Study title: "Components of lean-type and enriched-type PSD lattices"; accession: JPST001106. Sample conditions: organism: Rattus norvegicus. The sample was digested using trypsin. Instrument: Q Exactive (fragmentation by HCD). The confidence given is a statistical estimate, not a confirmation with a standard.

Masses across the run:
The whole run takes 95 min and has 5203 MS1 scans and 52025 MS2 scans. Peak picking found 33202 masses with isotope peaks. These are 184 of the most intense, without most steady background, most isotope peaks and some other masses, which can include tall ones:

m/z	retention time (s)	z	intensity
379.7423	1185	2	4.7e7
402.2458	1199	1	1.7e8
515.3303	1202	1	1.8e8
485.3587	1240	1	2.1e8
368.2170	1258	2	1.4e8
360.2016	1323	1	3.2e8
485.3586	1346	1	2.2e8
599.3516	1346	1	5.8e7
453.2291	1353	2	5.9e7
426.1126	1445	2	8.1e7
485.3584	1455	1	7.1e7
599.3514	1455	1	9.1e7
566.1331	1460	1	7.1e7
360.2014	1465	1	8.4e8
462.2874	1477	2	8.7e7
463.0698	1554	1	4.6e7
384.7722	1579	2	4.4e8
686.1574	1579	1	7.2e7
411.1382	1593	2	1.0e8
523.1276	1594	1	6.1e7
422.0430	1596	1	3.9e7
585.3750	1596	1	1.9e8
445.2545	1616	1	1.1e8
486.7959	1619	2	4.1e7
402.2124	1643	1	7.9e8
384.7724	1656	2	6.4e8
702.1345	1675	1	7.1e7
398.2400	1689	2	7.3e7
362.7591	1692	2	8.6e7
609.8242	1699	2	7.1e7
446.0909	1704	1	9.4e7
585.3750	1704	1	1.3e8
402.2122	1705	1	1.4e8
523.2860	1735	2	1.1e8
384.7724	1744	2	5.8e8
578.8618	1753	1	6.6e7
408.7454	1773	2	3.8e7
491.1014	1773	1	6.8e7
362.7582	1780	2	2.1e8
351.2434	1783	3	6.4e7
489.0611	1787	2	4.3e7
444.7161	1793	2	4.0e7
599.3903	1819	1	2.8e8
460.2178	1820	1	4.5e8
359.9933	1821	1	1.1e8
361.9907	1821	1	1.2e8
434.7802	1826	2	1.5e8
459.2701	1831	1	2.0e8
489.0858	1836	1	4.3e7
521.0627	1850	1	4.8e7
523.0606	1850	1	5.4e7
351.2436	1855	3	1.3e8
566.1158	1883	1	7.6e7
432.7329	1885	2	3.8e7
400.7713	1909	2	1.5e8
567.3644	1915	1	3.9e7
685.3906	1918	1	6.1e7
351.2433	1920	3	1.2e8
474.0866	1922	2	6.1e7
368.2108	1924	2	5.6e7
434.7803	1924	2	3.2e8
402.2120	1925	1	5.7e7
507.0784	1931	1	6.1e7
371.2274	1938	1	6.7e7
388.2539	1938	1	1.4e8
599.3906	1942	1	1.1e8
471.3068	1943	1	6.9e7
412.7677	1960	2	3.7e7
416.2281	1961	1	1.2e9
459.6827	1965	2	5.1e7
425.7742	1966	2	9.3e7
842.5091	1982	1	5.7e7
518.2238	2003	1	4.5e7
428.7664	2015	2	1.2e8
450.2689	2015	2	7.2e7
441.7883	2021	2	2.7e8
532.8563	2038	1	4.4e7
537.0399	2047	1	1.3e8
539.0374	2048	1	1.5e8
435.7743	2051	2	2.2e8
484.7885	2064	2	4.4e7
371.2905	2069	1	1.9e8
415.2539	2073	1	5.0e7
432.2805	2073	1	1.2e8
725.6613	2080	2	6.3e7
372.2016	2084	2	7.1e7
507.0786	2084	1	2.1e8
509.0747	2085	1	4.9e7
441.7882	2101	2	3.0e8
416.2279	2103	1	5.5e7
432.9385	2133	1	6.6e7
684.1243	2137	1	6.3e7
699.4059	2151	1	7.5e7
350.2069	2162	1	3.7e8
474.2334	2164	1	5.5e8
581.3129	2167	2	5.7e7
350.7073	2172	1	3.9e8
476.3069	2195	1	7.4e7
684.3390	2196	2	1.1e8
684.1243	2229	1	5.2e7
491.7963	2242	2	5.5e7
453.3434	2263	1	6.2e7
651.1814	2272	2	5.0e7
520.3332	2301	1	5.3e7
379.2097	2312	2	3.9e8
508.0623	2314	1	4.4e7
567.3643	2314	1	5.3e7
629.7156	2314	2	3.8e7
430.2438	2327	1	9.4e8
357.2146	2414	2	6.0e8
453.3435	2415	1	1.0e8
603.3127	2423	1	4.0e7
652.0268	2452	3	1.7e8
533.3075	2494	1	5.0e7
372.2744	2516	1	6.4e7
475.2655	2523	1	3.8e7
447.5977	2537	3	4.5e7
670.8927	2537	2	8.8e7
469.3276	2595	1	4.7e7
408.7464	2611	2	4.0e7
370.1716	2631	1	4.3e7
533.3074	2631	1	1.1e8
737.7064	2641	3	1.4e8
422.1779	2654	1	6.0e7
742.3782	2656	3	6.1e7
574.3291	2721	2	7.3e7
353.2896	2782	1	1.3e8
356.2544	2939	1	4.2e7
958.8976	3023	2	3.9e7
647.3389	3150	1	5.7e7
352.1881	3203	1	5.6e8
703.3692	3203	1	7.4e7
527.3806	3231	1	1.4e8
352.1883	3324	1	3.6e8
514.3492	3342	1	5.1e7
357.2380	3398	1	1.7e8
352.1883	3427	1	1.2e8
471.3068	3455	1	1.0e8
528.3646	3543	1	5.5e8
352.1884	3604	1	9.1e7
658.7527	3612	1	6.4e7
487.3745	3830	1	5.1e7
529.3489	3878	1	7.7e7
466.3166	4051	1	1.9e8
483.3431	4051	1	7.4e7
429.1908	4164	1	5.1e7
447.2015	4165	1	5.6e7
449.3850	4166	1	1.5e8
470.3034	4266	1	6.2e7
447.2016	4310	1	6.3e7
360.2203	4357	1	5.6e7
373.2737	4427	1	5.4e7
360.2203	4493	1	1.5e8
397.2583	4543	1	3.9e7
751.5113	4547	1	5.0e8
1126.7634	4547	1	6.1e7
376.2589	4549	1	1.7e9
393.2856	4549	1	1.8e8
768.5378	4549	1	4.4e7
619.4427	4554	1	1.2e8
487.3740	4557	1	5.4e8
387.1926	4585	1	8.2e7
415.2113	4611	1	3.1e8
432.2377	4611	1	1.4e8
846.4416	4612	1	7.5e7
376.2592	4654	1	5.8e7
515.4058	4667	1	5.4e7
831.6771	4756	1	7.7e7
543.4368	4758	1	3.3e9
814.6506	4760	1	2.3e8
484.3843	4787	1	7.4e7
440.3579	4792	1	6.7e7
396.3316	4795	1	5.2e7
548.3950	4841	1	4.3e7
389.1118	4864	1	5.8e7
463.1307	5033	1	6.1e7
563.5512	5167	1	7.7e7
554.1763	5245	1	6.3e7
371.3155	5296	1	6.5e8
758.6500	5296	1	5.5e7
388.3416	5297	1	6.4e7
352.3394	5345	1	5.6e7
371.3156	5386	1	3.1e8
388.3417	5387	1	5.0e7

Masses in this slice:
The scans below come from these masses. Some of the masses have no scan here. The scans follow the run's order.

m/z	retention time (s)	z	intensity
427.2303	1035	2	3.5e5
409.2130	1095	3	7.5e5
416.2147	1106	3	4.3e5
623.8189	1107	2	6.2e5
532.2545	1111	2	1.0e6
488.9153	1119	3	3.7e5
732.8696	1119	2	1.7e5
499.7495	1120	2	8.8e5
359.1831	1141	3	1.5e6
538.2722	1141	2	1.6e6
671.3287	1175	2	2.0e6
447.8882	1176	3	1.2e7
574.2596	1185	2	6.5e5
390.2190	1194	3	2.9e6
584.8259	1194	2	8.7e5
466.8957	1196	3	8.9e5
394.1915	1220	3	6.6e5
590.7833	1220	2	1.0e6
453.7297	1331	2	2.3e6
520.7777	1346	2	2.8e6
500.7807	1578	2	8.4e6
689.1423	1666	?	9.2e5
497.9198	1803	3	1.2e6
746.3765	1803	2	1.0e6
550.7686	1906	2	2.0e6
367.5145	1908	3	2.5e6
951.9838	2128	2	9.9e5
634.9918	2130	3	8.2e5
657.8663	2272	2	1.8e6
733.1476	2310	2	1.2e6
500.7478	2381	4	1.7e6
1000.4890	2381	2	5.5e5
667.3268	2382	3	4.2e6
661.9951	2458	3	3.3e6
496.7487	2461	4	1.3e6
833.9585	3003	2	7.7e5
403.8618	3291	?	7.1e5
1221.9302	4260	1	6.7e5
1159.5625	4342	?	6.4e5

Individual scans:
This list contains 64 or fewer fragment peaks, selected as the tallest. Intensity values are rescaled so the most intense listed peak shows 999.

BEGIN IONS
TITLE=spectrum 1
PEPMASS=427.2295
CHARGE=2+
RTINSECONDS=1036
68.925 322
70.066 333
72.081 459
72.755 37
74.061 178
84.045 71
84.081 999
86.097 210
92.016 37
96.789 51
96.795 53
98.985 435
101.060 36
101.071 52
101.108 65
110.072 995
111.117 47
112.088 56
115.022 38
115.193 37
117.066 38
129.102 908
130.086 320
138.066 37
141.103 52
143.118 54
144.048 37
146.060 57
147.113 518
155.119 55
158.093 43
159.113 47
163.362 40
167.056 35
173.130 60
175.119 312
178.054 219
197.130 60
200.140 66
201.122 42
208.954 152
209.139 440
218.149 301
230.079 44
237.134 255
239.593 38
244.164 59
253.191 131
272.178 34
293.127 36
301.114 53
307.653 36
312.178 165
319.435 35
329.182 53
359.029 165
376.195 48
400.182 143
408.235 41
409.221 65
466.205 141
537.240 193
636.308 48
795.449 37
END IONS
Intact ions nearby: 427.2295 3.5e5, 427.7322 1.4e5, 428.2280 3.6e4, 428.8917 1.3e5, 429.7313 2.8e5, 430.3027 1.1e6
Ions assigned: 72.08 [immonium V] | 84.08 [immonium K-NH3] | 101.11 [immonium K] | 110.07 [immonium H] | 129.10 [y1-H2O] | 130.09 [y1-NH3] | 147.11 [y1] | 200.14 [y2-H2O] | 201.12 [y2-NH3] | 209.14 [a2] | 218.15 [y2] | 237.13 [b2] | 301.11 [internal-NDA] | 400.18 [internal-VNDA] | 466.21 [b4] | 537.24 [b5] | 636.31 [b6]
Sequences that fit:
  HVNDAVAK (prob. 99%)

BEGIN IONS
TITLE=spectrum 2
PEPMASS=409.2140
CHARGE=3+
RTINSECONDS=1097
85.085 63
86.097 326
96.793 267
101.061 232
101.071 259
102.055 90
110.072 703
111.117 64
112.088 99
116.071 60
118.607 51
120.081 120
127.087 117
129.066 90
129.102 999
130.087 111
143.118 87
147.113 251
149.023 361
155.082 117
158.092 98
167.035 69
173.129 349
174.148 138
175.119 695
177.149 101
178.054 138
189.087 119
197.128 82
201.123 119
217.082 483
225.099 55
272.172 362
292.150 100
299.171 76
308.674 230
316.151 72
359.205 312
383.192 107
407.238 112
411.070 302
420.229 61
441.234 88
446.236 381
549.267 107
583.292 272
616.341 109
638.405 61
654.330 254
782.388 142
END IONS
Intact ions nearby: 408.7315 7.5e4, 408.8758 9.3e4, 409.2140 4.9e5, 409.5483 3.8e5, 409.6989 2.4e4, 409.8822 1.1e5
Ions assigned: 101.07 [immonium Q] | 102.06 [immonium E] | 110.07 [immonium H] | 112.09 [immonium R-NH3] | 158.09 [y1-NH3] | 175.12 [y1] | 292.15 [y5(2+)] | 299.17 [internal-VQA] | 316.15 [internal-SEV] | 359.21 [y3] | 441.23 [y8(2+)] | 446.24 [y4] | 549.27 [y10(2+)] | 583.29 [y5] | 654.33 [y6] | 782.39 [y7]
Sequences that fit:
  KSEVQAHSPSR (prob. 99%)

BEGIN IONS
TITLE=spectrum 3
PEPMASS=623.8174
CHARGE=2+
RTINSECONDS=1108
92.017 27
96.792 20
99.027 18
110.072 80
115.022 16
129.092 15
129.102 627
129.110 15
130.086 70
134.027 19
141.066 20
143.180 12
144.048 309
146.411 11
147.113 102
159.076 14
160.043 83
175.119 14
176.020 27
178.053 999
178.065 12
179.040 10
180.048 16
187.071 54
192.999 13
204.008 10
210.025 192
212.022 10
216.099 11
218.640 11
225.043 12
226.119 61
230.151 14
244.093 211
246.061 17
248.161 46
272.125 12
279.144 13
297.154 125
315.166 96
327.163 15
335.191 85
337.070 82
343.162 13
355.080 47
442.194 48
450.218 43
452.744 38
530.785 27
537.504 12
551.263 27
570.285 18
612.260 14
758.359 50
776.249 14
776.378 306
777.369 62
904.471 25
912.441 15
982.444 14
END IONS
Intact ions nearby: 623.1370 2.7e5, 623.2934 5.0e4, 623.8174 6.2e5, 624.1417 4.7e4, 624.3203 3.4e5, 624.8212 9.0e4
Ions assigned: 129.10 [y1-H2O] | 130.09 [y1-NH3] | 147.11 [y1] | 159.08 [a2] | 187.07 [b2] | 216.10 [a3] | 230.15 [y2-H2O] | 244.09 [b3] | 248.16 [y2] | 272.13 [internal-DGV] | 315.17 [a4] | 327.16 [internal-PQT] | 335.19 [y3] | 343.16 [b4] | 442.19 [internal-PQTN[Deamidated]] | 450.22 [y4] | 452.74 [y8(2+)] | 530.79 [y10(2+)] | 551.26 [y5] | 758.36 [y7-H2O] | 776.38 [y7] | 904.47 [y8] | 912.44 [b9] | 982.44 [b10-NH3]
Sequences that fit:
  ADGVKPQTN[Deamidated]STK (prob. 99%)

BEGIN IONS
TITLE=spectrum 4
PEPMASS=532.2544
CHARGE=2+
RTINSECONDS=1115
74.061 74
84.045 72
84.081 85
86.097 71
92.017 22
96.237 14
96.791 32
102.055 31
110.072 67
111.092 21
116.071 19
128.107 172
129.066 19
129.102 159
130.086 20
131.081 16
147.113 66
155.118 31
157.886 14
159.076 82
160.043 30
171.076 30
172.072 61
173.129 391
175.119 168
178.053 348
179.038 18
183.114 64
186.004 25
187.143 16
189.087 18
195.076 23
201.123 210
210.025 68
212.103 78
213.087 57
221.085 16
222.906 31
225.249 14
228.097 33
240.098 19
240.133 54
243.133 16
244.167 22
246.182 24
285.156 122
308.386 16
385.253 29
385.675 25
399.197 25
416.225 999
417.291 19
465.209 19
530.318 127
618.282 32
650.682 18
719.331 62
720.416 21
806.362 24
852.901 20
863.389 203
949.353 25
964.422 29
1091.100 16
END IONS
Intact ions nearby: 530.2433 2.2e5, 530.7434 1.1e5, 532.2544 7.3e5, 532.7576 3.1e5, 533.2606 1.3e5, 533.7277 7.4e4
Ions assigned: 74.06 [immonium T] | 131.08 [internal-TG-CO] | 159.08 [internal-TG] | 171.08 [internal-ST-H2O] | 173.13 [a2] | 175.12 [y1] | 183.11 [b2-H2O] | 189.09 [internal-ST] | 201.12 [b2] | 213.09 [internal-DP] | 240.13 [b3-H2O] | 399.20 [y4-NH3] | 416.23 [y4] | 618.28 [y6] | 719.33 [y7] | 806.36 [y8] | 863.39 [y9]
Sequences that fit:
  VTGSTSDPGSR (prob. 99%)

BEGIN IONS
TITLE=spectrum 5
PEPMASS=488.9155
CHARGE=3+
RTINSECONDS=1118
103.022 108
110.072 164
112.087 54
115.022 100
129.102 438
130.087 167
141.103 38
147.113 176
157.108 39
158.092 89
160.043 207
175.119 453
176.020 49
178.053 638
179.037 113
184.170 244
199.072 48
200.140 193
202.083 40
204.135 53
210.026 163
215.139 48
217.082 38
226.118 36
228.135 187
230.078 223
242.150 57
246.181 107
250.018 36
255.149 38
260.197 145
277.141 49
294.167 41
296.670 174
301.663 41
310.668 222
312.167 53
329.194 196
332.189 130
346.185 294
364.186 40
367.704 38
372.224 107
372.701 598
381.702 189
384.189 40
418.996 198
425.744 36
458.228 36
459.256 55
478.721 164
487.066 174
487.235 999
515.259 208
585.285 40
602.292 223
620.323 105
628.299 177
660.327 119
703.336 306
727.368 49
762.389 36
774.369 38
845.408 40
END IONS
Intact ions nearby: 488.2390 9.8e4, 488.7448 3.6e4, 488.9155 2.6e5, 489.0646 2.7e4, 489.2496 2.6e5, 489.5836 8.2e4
Ions assigned: 110.07 [immonium H] | 112.09 [immonium R-NH3] | 157.11 [y1-H2O] | 158.09 [y1-NH3] | 175.12 [y1] | 202.08 [internal-SGG] | 277.14 [b2-NH3] | 294.17 [b2] | 301.66 [b5-H2O(2+)] | 310.67 [b5(2+)] | 346.19 [b6(2+)] | 372.70 [b7-H2O(2+)] | 381.70 [b7(2+)] | 384.19 [y3-NH3] | 458.23 [y4] | 478.72 [y10-NH3(2+)] | 487.24 [y10(2+)] | 515.26 [y5] | 602.29 [y6] | 620.32 [b5] | 703.34 [y7] | 762.39 [b7] | 774.37 [y8] | 845.41 [y9]
Sequences that fit:
  HRPTQAATSGGPER (prob. 99%)

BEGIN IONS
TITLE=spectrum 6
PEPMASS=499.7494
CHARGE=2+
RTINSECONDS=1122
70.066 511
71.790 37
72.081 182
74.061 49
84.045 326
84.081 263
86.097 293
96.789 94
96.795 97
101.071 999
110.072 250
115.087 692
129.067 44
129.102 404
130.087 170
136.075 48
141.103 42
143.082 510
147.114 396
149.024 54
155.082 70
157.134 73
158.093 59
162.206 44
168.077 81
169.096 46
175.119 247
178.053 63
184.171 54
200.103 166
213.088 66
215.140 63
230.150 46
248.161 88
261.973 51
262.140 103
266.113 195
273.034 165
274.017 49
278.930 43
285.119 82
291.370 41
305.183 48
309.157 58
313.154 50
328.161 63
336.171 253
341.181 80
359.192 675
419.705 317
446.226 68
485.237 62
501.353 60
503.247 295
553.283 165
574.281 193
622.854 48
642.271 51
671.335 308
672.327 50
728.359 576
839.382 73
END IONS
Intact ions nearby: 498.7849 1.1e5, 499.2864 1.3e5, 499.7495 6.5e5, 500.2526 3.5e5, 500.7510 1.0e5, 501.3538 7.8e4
Ions assigned: 70.07 [immonium P] | 84.05 [immonium Q-NH3] | 84.08 [immonium K-NH3] | 101.07 [immonium Q] | 115.09 [a2] | 129.07 [internal-AG] | 129.10 [y1-H2O] | 130.09 [y1-NH3] | 141.10 [internal-PA-CO] | 143.08 [b2] | 147.11 [y1] | 155.08 [internal-GP] | 169.10 [internal-PA] | 200.10 [internal-AQ] | 213.09 [internal-PD] | 262.14 [y2] | 328.16 [b4] | 336.17 [y7(2+)] | 341.18 [y3-H2O] | 359.19 [y3] | 419.71 [y9-H2O(2+)] | 446.23 [y4] | 485.24 [y5-H2O] | 503.25 [y5] | 574.28 [y6] | 671.34 [y7] | 728.36 [y8] | 839.38 [y9-NH3]
Sequences that fit:
  AAQGPAGSPDK (prob. 99%)

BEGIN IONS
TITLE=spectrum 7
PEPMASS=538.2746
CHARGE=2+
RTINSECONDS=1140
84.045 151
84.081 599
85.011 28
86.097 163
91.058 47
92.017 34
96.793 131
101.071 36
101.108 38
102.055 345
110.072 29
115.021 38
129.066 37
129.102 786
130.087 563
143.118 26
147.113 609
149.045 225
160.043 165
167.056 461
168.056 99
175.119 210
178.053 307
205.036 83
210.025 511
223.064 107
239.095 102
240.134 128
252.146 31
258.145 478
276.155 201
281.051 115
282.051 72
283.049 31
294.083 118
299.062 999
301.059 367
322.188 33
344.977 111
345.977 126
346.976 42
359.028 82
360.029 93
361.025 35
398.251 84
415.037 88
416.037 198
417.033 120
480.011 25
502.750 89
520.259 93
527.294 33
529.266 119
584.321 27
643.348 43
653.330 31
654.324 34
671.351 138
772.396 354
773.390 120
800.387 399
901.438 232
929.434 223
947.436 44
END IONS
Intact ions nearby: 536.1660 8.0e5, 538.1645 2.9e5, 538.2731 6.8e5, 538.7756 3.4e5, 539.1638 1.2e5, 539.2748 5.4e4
Ions assigned: 84.05 [immonium E-H2O] | 84.08 [immonium K-NH3] | 86.10 [immonium L/I] | 101.07 [a2] | 101.11 [immonium K] | 102.06 [immonium E] | 129.07 [b2] | 129.10 [y1-H2O] | 130.09 [y1-NH3] | 147.11 [y1] | 258.15 [y2-H2O] | 276.16 [y2] | 398.25 [b4] | 502.75 [y9(2+)] | 527.29 [b5] | 529.27 [prec-H2O(2+)] | 584.32 [b6] | 653.33 [b7-H2O] | 654.32 [b7-NH3] | 671.35 [b7] | 772.40 [a8] | 800.39 [b8] | 901.44 [a9] | 929.43 [b9]
Sequences that fit:
  AGLREGSEEK (prob. 99%)

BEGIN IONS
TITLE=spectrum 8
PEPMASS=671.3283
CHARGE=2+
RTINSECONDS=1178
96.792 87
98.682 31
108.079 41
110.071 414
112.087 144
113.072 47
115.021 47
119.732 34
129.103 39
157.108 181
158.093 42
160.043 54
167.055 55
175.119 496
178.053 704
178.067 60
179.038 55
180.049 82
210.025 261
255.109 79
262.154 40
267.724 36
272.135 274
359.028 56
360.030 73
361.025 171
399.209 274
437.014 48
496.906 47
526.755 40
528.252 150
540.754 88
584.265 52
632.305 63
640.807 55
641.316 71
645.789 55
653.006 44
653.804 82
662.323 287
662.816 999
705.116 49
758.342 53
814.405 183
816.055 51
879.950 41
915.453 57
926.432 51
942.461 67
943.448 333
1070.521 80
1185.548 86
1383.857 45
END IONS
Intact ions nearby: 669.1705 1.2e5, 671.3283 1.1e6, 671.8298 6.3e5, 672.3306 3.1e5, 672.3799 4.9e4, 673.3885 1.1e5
Ions assigned: 110.07 [immonium H] | 112.09 [immonium R-NH3] | 157.11 [y1-H2O] | 158.09 [y1-NH3] | 175.12 [y1] | 255.11 [b2-NH3] | 262.15 [y2] | 272.14 [b2] | 399.21 [y3] | 526.76 [y9-H2O(2+)] | 528.25 [y4] | 540.75 [b9(2+)] | 662.32 [prec-H2O(2+)] | 662.82 [prec-NH3(2+)] | 758.34 [y6] | 814.41 [b7] | 915.45 [a8] | 942.46 [y8] | 943.45 [b8] | 1070.52 [y9] | 1185.55 [y10]
Sequences that fit:
  RDQALTEEHSR (prob. 99%)

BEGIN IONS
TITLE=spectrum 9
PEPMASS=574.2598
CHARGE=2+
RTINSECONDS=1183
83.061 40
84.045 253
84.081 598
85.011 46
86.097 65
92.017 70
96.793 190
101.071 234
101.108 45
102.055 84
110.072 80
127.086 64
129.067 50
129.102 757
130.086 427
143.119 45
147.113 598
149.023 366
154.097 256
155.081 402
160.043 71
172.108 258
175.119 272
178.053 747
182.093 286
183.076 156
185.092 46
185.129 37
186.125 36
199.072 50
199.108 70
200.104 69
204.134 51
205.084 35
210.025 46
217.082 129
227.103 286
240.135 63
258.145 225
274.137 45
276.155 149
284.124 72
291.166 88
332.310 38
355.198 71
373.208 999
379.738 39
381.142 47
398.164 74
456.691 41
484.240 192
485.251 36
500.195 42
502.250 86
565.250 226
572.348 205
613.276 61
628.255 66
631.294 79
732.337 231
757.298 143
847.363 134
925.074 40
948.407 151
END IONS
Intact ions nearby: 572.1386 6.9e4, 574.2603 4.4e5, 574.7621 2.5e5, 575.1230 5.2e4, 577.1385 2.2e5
Ions assigned: 84.05 [immonium E-H2O] | 84.08 [immonium K-NH3] | 101.07 [a1] | 101.11 [immonium K] | 102.06 [immonium E] | 129.10 [y1-H2O] | 130.09 [y1-NH3] | 147.11 [y1] | 172.11 [a2] | 182.09 [b2-H2O] | 183.08 [b2-NH3] | 199.07 [internal-TD-H2O] | 199.11 [internal-EP-CO] | 200.10 [b2] | 217.08 [internal-TD] | 227.10 [internal-EP] | 258.15 [y2-H2O] | 276.16 [y2] | 284.12 [b3-NH3] | 355.20 [y3-H2O] | 373.21 [y3] | 398.16 [b4-H2O] | 484.24 [y4-H2O] | 500.20 [b5-NH3] | 502.25 [y4] | 565.25 [prec-H2O(2+)] | 613.28 [y5-H2O] | 628.26 [b6-H2O] | 631.29 [y5] | 732.34 [y6] | 757.30 [b7-H2O] | 847.36 [y7] | 948.41 [y8]
Sequences that fit:
  QATDTEEPEK (prob. 99%)

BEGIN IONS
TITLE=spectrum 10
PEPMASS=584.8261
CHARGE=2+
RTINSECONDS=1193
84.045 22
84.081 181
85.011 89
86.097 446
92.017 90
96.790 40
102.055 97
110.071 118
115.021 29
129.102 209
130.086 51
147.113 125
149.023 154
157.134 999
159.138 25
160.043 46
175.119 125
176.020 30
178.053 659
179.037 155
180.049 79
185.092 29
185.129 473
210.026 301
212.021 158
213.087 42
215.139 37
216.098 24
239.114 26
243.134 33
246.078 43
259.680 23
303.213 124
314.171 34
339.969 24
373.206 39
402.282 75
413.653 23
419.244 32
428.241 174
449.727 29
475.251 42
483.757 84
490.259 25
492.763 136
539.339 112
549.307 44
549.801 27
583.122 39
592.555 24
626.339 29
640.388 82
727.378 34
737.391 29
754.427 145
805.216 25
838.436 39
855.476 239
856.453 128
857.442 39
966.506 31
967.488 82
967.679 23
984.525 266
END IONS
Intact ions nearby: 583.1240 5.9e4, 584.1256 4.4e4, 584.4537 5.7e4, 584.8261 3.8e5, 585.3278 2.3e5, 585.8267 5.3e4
Ions assigned: 84.05 [immonium E-H2O] | 84.08 [immonium K-NH3] | 86.10 [immonium L/I] | 102.06 [immonium E] | 110.07 [immonium H] | 129.10 [y1-H2O] | 130.09 [y1-NH3] | 147.11 [y1] | 157.13 [a2] | 185.13 [b2] | 215.14 [internal-LE-CO] | 216.10 [internal-TN] | 239.11 [internal-TH] | 243.13 [internal-LE] | 303.21 [y2] | 314.17 [b3] | 402.28 [y3] | 428.24 [y7(2+)] | 483.76 [y8-H2O(2+)] | 492.76 [y8(2+)] | 539.34 [y4] | 549.31 [y9(2+)] | 640.39 [y5] | 754.43 [y6] | 855.48 [y7] | 966.51 [y8-H2O] | 967.49 [y8-NH3] | 984.53 [y8]
Sequences that fit:
  ALETNTHVRK (prob. 99%)

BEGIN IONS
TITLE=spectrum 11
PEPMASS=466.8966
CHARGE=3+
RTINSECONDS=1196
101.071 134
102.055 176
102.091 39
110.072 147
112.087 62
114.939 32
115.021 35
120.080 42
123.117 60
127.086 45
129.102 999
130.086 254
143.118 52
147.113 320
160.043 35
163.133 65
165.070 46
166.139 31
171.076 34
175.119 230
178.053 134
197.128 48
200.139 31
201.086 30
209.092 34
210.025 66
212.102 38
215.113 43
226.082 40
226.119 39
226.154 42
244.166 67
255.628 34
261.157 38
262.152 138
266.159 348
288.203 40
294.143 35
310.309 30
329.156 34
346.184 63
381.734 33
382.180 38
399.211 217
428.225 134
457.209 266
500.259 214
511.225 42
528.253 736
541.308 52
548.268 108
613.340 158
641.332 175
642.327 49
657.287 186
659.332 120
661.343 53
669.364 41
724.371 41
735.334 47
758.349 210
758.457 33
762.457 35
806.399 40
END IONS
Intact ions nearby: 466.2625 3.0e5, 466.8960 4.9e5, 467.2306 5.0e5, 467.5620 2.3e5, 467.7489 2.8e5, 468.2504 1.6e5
Compared with scan 8, the neutral mass is about 57.03 Da heavier. The peaks in common include that scan's y1, y2, y3 and y6. Shifted by that mass: that scan's b2 to 329.16.
Ions assigned: 101.07 [immonium Q] | 102.06 [immonium E] | 110.07 [immonium H] | 112.09 [immonium R-NH3] | 175.12 [y1] | 255.63 [b4-H2O(2+)] | 262.15 [y2] | 329.16 [b2] | 382.18 [y3-NH3] | 399.21 [y3] | 457.21 [b3] | 500.26 [a4] | 511.23 [b4-NH3] | 528.25 [b4] | 613.34 [a5] | 641.33 [b5] | 657.29 [y5] | 724.37 [b6-H2O] | 758.35 [y6]
Sequences that fit:
  [Carbamidomethyl]-RDQALTEEHSR (prob. 70%)

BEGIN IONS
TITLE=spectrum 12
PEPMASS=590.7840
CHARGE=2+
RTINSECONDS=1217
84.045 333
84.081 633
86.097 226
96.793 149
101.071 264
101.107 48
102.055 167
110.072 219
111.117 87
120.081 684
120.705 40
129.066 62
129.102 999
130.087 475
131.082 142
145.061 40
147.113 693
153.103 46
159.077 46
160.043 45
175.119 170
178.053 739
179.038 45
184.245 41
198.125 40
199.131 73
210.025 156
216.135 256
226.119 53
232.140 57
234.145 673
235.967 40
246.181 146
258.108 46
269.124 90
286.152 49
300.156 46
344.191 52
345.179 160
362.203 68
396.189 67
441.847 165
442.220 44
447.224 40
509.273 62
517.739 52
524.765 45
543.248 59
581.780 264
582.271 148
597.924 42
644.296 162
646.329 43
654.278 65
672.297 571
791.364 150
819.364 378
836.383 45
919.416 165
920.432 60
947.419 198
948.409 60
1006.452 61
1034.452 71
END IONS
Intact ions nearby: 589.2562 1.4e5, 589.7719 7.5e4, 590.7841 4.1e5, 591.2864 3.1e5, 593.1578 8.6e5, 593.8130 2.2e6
Ions assigned: 84.05 [immonium E-H2O] | 84.08 [immonium K-NH3] | 101.07 [immonium Q] | 101.11 [immonium K] | 102.06 [a1] | 120.08 [immonium F] | 129.10 [y1-H2O] | 130.09 [y1-NH3] | 147.11 [y1] | 216.14 [y2-H2O] | 234.15 [y2] | 258.11 [internal-EQ] | 269.12 [b2-NH3] | 286.15 [b2] | 344.19 [y3-H2O] | 345.18 [y3-NH3] | 362.20 [y3] | 509.27 [y4] | 543.25 [b4] | 581.78 [prec-H2O(2+)] | 582.27 [prec-NH3(2+)] | 644.30 [a5] | 654.28 [b5-H2O] | 672.30 [b5] | 791.36 [a6] | 819.36 [b6] | 947.42 [b7] | 1006.45 [a8] | 1034.45 [b8]
Sequences that fit:
  EREQEFQSK (prob. 99%)

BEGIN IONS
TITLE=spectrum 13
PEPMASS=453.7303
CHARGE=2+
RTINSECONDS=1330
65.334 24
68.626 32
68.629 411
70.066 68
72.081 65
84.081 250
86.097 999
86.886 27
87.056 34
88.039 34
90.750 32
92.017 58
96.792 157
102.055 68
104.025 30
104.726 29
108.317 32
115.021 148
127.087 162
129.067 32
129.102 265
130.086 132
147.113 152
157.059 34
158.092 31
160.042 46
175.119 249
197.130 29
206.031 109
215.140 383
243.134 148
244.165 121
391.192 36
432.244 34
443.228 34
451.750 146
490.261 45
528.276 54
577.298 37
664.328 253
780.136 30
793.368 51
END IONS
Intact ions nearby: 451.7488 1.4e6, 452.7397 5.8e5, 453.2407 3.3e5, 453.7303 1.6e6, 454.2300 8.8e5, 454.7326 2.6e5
Ions assigned: 72.08 [immonium V] | 86.10 [immonium L/I] | 102.06 [immonium E] | 158.09 [y1-NH3] | 175.12 [y1] | 215.14 [a2] | 243.13 [b2] | 391.19 [y3] | 490.26 [y4] | 577.30 [y5] | 664.33 [y6] | 793.37 [y7]
Sequences that fit:
  LESSVSER (prob. 99%)

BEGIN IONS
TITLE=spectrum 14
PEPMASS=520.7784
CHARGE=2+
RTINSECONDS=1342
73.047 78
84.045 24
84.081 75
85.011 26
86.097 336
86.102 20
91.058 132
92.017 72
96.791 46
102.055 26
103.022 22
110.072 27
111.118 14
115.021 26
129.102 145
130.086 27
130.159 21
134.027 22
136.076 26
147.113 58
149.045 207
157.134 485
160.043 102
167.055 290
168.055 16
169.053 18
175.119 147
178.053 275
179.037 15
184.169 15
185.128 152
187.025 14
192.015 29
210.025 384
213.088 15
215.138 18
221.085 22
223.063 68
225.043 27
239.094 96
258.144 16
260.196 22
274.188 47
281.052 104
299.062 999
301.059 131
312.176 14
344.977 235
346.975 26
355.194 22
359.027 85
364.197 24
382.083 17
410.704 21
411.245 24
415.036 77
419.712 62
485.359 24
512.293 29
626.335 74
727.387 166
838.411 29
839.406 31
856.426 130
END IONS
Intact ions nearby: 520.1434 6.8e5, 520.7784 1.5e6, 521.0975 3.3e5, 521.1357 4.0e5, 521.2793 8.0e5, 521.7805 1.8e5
Compared with scan 10, the neutral mass is about 128.10 Da lighter. Shared peaks include scan 10's b2. Moved by the same mass: that scan's y2 to 175.12 (y1 here), y3 to 274.19 (y2 here), y4 to 411.25 (y3 here), y5 to 512.29 (y4 here), y6 to 626.34 (y5 here).
Ions assigned: 84.05 [immonium E-H2O] | 86.10 [immonium L/I] | 102.06 [immonium E] | 110.07 [immonium H] | 157.13 [a2] | 175.12 [y1] | 185.13 [b2] | 274.19 [y2] | 355.19 [y6-H2O(2+)] | 364.20 [y6(2+)] | 411.25 [y3] | 419.71 [y7-H2O(2+)] | 512.29 [y4] | 626.34 [y5] | 727.39 [y6] | 838.41 [y7-H2O] | 839.41 [y7-NH3] | 856.43 [y7]
Sequences that fit:
  ALETNTHVR (prob. 99%)

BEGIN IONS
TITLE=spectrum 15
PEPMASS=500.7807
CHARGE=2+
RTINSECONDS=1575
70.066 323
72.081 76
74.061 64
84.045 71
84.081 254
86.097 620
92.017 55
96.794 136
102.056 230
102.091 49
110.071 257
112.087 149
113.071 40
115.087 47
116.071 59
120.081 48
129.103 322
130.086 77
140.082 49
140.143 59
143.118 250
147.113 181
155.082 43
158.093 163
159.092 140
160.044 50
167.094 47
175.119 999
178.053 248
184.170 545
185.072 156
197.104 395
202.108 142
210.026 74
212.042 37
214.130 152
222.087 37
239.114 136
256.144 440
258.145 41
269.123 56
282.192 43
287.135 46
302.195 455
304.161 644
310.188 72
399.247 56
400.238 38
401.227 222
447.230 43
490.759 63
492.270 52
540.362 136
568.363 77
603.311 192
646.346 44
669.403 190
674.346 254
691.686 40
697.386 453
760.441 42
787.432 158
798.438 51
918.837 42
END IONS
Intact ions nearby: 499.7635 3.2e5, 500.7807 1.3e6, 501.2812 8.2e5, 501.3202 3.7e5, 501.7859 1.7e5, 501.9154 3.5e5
Ions assigned: 84.05 [immonium E-H2O] | 86.10 [immonium L/I] | 102.06 [immonium E] | 112.09 [immonium R-NH3] | 158.09 [y1-NH3] | 175.12 [y1] | 197.10 [b2-NH3] | 214.13 [b2] | 287.14 [y2-NH3] | 304.16 [y2] | 310.19 [b3-NH3] | 492.27 [prec-NH3(2+)] | 540.36 [a6] | 568.36 [b6] | 603.31 [y5] | 674.35 [y6] | 787.43 [y7]
Sequences that fit:
  GRLAGIEER (prob. 99%)

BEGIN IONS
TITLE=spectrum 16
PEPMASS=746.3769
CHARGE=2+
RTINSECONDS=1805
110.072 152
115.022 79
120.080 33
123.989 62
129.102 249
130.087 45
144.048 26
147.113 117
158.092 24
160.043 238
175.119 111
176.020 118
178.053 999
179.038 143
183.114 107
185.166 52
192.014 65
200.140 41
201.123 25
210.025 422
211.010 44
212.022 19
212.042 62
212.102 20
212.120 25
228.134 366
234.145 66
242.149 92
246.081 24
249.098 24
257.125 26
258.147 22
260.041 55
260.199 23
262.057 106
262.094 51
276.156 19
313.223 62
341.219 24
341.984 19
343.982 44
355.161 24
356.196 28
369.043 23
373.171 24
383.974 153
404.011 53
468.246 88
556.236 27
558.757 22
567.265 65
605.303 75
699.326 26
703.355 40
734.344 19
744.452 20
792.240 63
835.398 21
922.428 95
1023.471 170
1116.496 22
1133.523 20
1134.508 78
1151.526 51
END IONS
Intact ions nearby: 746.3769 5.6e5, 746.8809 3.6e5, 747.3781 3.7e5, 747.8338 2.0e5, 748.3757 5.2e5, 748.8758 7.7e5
Ions assigned: 110.07 [immonium H] | 120.08 [immonium F] | 129.10 [y1-H2O] | 130.09 [y1-NH3] | 147.11 [y1] | 200.14 [a3] | 228.13 [b3] | 234.15 [y2] | 313.22 [a4] | 341.22 [b4] | 468.25 [y4] | 567.27 [y10-H2O(2+)] | 605.30 [y5] | 734.34 [y6] | 835.40 [y7] | 922.43 [y8] | 1023.47 [y9] | 1133.52 [y10-H2O] | 1134.51 [y10-NH3] | 1151.53 [y10]
Sequences that fit:
  AGVIQTSTEHSFSK (prob. 99%)

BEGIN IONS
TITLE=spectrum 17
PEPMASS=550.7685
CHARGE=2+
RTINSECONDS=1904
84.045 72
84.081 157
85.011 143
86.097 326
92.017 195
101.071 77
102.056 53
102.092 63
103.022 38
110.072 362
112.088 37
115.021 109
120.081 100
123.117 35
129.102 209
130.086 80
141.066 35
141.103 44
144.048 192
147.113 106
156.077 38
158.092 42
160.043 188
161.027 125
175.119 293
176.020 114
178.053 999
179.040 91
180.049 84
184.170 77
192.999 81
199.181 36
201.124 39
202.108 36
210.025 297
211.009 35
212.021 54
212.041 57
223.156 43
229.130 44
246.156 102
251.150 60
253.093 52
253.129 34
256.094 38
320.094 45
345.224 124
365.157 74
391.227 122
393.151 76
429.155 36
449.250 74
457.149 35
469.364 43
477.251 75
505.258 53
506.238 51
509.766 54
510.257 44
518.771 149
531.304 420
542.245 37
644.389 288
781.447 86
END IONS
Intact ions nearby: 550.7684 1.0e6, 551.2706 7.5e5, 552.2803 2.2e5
Ions assigned: 86.10 [immonium L/I] | 110.07 [immonium H] | 112.09 [immonium R-NH3] | 141.07 [b2-CH4SO] | 158.09 [y1-NH3] | 175.12 [y1] | 229.13 [y2-NH3] | 246.16 [y2] | 256.09 [b3-CH4SO] | 320.09 [b3] | 345.22 [y3] | 391.23 [y6(2+)] | 393.15 [b4-CH4SO] | 429.16 [a4] | 457.15 [b4] | 477.25 [y8(2+)] | 506.24 [b5-CH4SO] | 518.77 [prec-CH4SO(2+)] | 531.30 [y4] | 644.39 [y5] | 781.45 [y6]
Sequences that fit:
  M[Oxidation]GDHLWVAR (prob. 99%)

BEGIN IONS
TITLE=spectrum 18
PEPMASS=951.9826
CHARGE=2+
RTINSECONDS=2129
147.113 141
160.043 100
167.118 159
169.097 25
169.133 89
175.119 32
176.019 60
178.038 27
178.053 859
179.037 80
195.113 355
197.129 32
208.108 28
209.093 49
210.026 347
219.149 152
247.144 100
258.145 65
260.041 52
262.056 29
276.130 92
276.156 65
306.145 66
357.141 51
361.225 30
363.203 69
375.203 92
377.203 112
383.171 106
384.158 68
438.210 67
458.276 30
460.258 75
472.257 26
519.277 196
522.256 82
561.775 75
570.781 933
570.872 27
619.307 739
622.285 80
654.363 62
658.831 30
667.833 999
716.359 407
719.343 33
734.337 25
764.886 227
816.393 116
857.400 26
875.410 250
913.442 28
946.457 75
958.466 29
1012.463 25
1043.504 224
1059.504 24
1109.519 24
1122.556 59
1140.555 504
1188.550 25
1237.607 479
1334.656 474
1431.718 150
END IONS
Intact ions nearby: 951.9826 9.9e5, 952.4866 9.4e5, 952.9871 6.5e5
Ions assigned: 147.11 [y1] | 167.12 [internal-PP-CO] | 169.10 [internal-PA] | 195.11 [internal-PP] | 219.15 [a2] | 247.14 [b2] | 258.15 [y2-H2O] | 276.16 [y2] | 357.14 [internal-PSGD] | 363.20 [internal-PPPA] | 375.20 [b3] | 377.20 [y3] | 438.21 [y9(2+)] | 460.26 [internal-PPPPA] | 472.26 [b4] | 519.28 [y5] | 522.26 [y11(2+)] | 561.78 [y12-H2O(2+)] | 570.78 [y12(2+)] | 619.31 [y13(2+)] | 658.83 [y14-H2O(2+)] | 667.83 [y14(2+)] | 716.36 [y15(2+)] | 764.89 [y16(2+)] | 857.40 [y9-H2O] | 875.41 [y9] | 946.46 [y10] | 1043.50 [y11] | 1140.56 [y12] | 1237.61 [y13] | 1334.66 [y14] | 1431.72 [y15]
Sequences that fit:
  VFQPPPPPPAPSGDAATEK (prob. 99%)

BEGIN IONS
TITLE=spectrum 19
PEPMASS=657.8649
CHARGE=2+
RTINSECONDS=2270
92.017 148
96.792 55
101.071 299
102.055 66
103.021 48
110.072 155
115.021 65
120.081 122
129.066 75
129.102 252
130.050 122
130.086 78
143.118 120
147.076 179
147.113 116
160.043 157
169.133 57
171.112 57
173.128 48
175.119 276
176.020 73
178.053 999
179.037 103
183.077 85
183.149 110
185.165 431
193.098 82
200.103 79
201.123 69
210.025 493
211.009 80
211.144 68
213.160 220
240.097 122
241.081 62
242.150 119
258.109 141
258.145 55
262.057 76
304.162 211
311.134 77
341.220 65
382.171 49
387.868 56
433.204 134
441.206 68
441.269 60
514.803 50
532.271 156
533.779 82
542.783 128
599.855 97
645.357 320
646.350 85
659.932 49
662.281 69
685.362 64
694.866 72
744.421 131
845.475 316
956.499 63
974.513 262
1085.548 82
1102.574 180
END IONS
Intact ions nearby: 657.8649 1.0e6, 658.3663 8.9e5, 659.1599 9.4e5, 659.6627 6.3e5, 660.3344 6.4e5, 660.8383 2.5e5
Ions assigned: 101.07 [immonium Q] | 102.06 [immonium E] | 175.12 [y1] | 185.17 [a2] | 213.16 [b2] | 304.16 [y2] | 341.22 [b3] | 433.20 [y3] | 441.27 [internal-VLVE] | 532.27 [y4] | 542.78 [y9-H2O(2+)] | 645.36 [y5] | 744.42 [y6] | 845.48 [y7] | 956.50 [y8-H2O] | 974.51 [y8] | 1085.55 [y9-NH3] | 1102.57 [y9]
Sequences that fit:
  VLQETVLVEER (prob. 99%)

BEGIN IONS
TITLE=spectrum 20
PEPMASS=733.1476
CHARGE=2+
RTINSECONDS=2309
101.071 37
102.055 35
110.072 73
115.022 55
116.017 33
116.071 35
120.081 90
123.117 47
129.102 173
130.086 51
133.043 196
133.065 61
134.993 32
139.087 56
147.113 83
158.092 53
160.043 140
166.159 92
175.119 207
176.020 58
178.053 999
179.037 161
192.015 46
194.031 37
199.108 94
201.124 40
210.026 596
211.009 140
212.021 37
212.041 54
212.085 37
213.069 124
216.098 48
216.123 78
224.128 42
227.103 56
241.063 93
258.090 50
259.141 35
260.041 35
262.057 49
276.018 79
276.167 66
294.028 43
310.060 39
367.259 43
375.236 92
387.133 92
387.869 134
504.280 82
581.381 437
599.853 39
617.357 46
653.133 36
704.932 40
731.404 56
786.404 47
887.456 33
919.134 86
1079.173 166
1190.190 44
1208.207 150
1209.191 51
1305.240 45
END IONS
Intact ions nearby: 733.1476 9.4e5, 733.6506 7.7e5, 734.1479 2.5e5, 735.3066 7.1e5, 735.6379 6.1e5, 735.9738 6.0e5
Ions assigned: no ion series assigned
Sequences that fit: unknown

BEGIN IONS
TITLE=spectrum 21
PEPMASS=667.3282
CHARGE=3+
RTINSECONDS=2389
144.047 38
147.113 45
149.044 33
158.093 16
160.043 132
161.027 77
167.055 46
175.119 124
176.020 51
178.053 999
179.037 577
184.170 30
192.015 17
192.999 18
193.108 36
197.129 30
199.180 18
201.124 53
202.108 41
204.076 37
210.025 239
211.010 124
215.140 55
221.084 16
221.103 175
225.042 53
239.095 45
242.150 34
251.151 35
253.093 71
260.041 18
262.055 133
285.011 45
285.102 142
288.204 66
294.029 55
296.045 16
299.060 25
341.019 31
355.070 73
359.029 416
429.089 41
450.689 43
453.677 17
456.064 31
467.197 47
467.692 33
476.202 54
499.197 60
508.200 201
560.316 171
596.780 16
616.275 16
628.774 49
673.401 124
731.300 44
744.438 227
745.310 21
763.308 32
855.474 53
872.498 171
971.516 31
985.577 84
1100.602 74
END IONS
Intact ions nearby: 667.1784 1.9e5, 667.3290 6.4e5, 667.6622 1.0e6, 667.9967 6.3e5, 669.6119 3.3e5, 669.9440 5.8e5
Ions assigned: 158.09 [y1-NH3] | 175.12 [y1] | 221.10 [b2-CH4SO] | 242.15 [internal-ALG] | 285.10 [b2] | 450.69 [b7(2+)] | 499.20 [b8-H2O(2+)] | 508.20 [b8(2+)] | 560.32 [y5] | 628.77 [b10(2+)] | 673.40 [y6] | 744.44 [y7] | 763.31 [b6] | 855.47 [y8-NH3] | 872.50 [y8] | 985.58 [y9] | 1100.60 [y10]
Sequences that fit:
  M[Oxidation]HTTFEHDIQALGTQVR (prob. 99%)

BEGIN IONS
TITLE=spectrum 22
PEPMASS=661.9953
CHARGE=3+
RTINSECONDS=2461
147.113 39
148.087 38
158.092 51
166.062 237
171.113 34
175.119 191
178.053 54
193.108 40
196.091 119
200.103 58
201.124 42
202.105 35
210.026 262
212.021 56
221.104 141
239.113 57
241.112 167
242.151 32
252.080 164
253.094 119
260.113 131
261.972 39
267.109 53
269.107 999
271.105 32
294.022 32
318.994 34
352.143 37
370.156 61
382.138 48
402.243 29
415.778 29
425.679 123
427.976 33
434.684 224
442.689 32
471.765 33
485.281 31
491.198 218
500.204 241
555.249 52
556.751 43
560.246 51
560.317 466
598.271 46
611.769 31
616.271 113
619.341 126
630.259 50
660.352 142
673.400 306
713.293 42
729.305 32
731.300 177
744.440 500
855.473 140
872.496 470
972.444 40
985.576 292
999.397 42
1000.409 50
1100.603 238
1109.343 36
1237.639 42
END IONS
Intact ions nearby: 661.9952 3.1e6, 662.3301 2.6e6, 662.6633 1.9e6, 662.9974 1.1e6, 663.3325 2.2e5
Compared with scan 21, the neutral mass is about 16.00 Da lighter. Recurring here: that scan's y1, y5, y6, y7, y8, y9 and y10. Shifted by that mass, divided by the ion's charge: that scan's b2 to 269.11, b7(2+) to 442.69, b8(2+) to 500.20.
Ions assigned: 158.09 [y1-NH3] | 171.11 [internal-LG] | 175.12 [y1] | 200.10 [internal-QA] | 221.10 [internal-HT-H2O] | 239.11 [internal-HT] | 241.11 [a2] | 242.15 [internal-IQ] | 253.09 [internal-HD] | 267.11 [internal-EH] | 269.11 [b2] | 352.14 [b3-H2O] | 370.16 [b3] | 382.14 [internal-EHD] | 402.24 [y3] | 442.69 [b7(2+)] | 485.28 [y4-H2O] | 491.20 [b8-H2O(2+)] | 500.20 [b8(2+)] | 556.75 [b9(2+)] | 560.32 [y5] | 611.77 [b10-H2O(2+)] | 619.34 [y11(2+)] | 673.40 [y6] | 729.31 [b6-H2O] | 744.44 [y7] | 855.47 [y8-NH3] | 872.50 [y8] | 985.58 [y9] | 999.40 [b8] | 1000.41 [b8+i] | 1100.60 [y10]
Sequences that fit:
  MHTTFEHDIQALGTQVR (prob. 99%)

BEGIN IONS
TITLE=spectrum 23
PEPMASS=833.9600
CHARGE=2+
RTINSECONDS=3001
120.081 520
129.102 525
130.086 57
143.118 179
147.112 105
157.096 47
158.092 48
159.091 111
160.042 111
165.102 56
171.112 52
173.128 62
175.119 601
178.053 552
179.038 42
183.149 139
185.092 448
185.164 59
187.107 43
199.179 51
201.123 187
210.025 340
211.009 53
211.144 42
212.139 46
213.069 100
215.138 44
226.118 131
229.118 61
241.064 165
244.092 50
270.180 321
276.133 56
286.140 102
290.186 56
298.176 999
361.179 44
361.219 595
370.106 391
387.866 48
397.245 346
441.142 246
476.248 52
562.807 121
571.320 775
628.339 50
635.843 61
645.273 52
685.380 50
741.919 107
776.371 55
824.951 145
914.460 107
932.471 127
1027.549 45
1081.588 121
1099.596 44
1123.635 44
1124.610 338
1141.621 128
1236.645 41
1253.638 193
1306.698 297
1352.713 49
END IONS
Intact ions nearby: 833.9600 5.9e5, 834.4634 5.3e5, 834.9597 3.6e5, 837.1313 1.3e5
Ions assigned: 143.12 [internal-LG-CO] | 157.10 [a2] | 158.09 [y1-NH3] | 171.11 [internal-LG] | 175.12 [y1] | 183.15 [internal-PL-CO] | 185.09 [b2] | 187.11 [internal-VS] | 201.12 [internal-VE-CO] | 211.14 [internal-PL] | 229.12 [internal-VE] | 270.18 [a3] | 298.18 [b3] | 361.22 [y3] | 397.25 [b4] | 476.25 [y4] | 562.81 [y10-NH3(2+)] | 571.32 [y10(2+)] | 635.84 [y11(2+)] | 685.38 [y12(2+)] | 741.92 [y13(2+)] | 824.95 [prec-H2O(2+)] | 1027.55 [y9-NH3] | 1124.61 [y10-NH3] | 1253.64 [y11-NH3] | 1306.70 [b12] | 1352.71 [y12-NH3]
Sequences that fit:
  [Acetyl]-AALVEPLGLERDVSR (prob. 99%)

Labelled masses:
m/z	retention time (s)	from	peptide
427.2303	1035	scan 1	HVNDAVAK
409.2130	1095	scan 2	KSEVQAHSPSR
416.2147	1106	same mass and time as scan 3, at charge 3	ADGVKPQTN[Deamidated]STK
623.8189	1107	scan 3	ADGVKPQTN[Deamidated]STK
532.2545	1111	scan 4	VTGSTSDPGSR
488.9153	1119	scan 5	HRPTQAATSGGPER
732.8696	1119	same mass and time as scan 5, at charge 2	HRPTQAATSGGPER
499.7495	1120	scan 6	AAQGPAGSPDK
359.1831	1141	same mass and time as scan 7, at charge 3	AGLREGSEEK
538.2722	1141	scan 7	AGLREGSEEK
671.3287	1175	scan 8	RDQALTEEHSR
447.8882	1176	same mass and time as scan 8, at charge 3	RDQALTEEHSR
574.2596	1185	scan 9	QATDTEEPEK
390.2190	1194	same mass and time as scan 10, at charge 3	ALETNTHVRK
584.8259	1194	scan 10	ALETNTHVRK
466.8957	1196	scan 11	[Carbamidomethyl]-RDQALTEEHSR (uncertain)
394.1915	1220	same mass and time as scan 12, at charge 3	EREQEFQSK
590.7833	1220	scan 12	EREQEFQSK
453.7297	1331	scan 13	LESSVSER
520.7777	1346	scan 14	ALETNTHVR
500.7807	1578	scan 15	GRLAGIEER
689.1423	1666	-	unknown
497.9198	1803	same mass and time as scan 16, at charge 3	AGVIQTSTEHSFSK
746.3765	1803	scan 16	AGVIQTSTEHSFSK
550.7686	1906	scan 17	M[Oxidation]GDHLWVAR
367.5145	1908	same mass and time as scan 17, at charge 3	M[Oxidation]GDHLWVAR
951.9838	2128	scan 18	VFQPPPPPPAPSGDAATEK
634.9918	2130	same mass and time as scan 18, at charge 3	VFQPPPPPPAPSGDAATEK
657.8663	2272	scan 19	VLQETVLVEER
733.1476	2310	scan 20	unknown
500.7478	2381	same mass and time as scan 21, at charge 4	M[Oxidation]HTTFEHDIQALGTQVR
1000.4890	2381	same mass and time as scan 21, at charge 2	M[Oxidation]HTTFEHDIQALGTQVR
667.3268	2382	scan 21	M[Oxidation]HTTFEHDIQALGTQVR
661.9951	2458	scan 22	MHTTFEHDIQALGTQVR
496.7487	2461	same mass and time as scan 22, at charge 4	MHTTFEHDIQALGTQVR
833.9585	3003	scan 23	[Acetyl]-AALVEPLGLERDVSR
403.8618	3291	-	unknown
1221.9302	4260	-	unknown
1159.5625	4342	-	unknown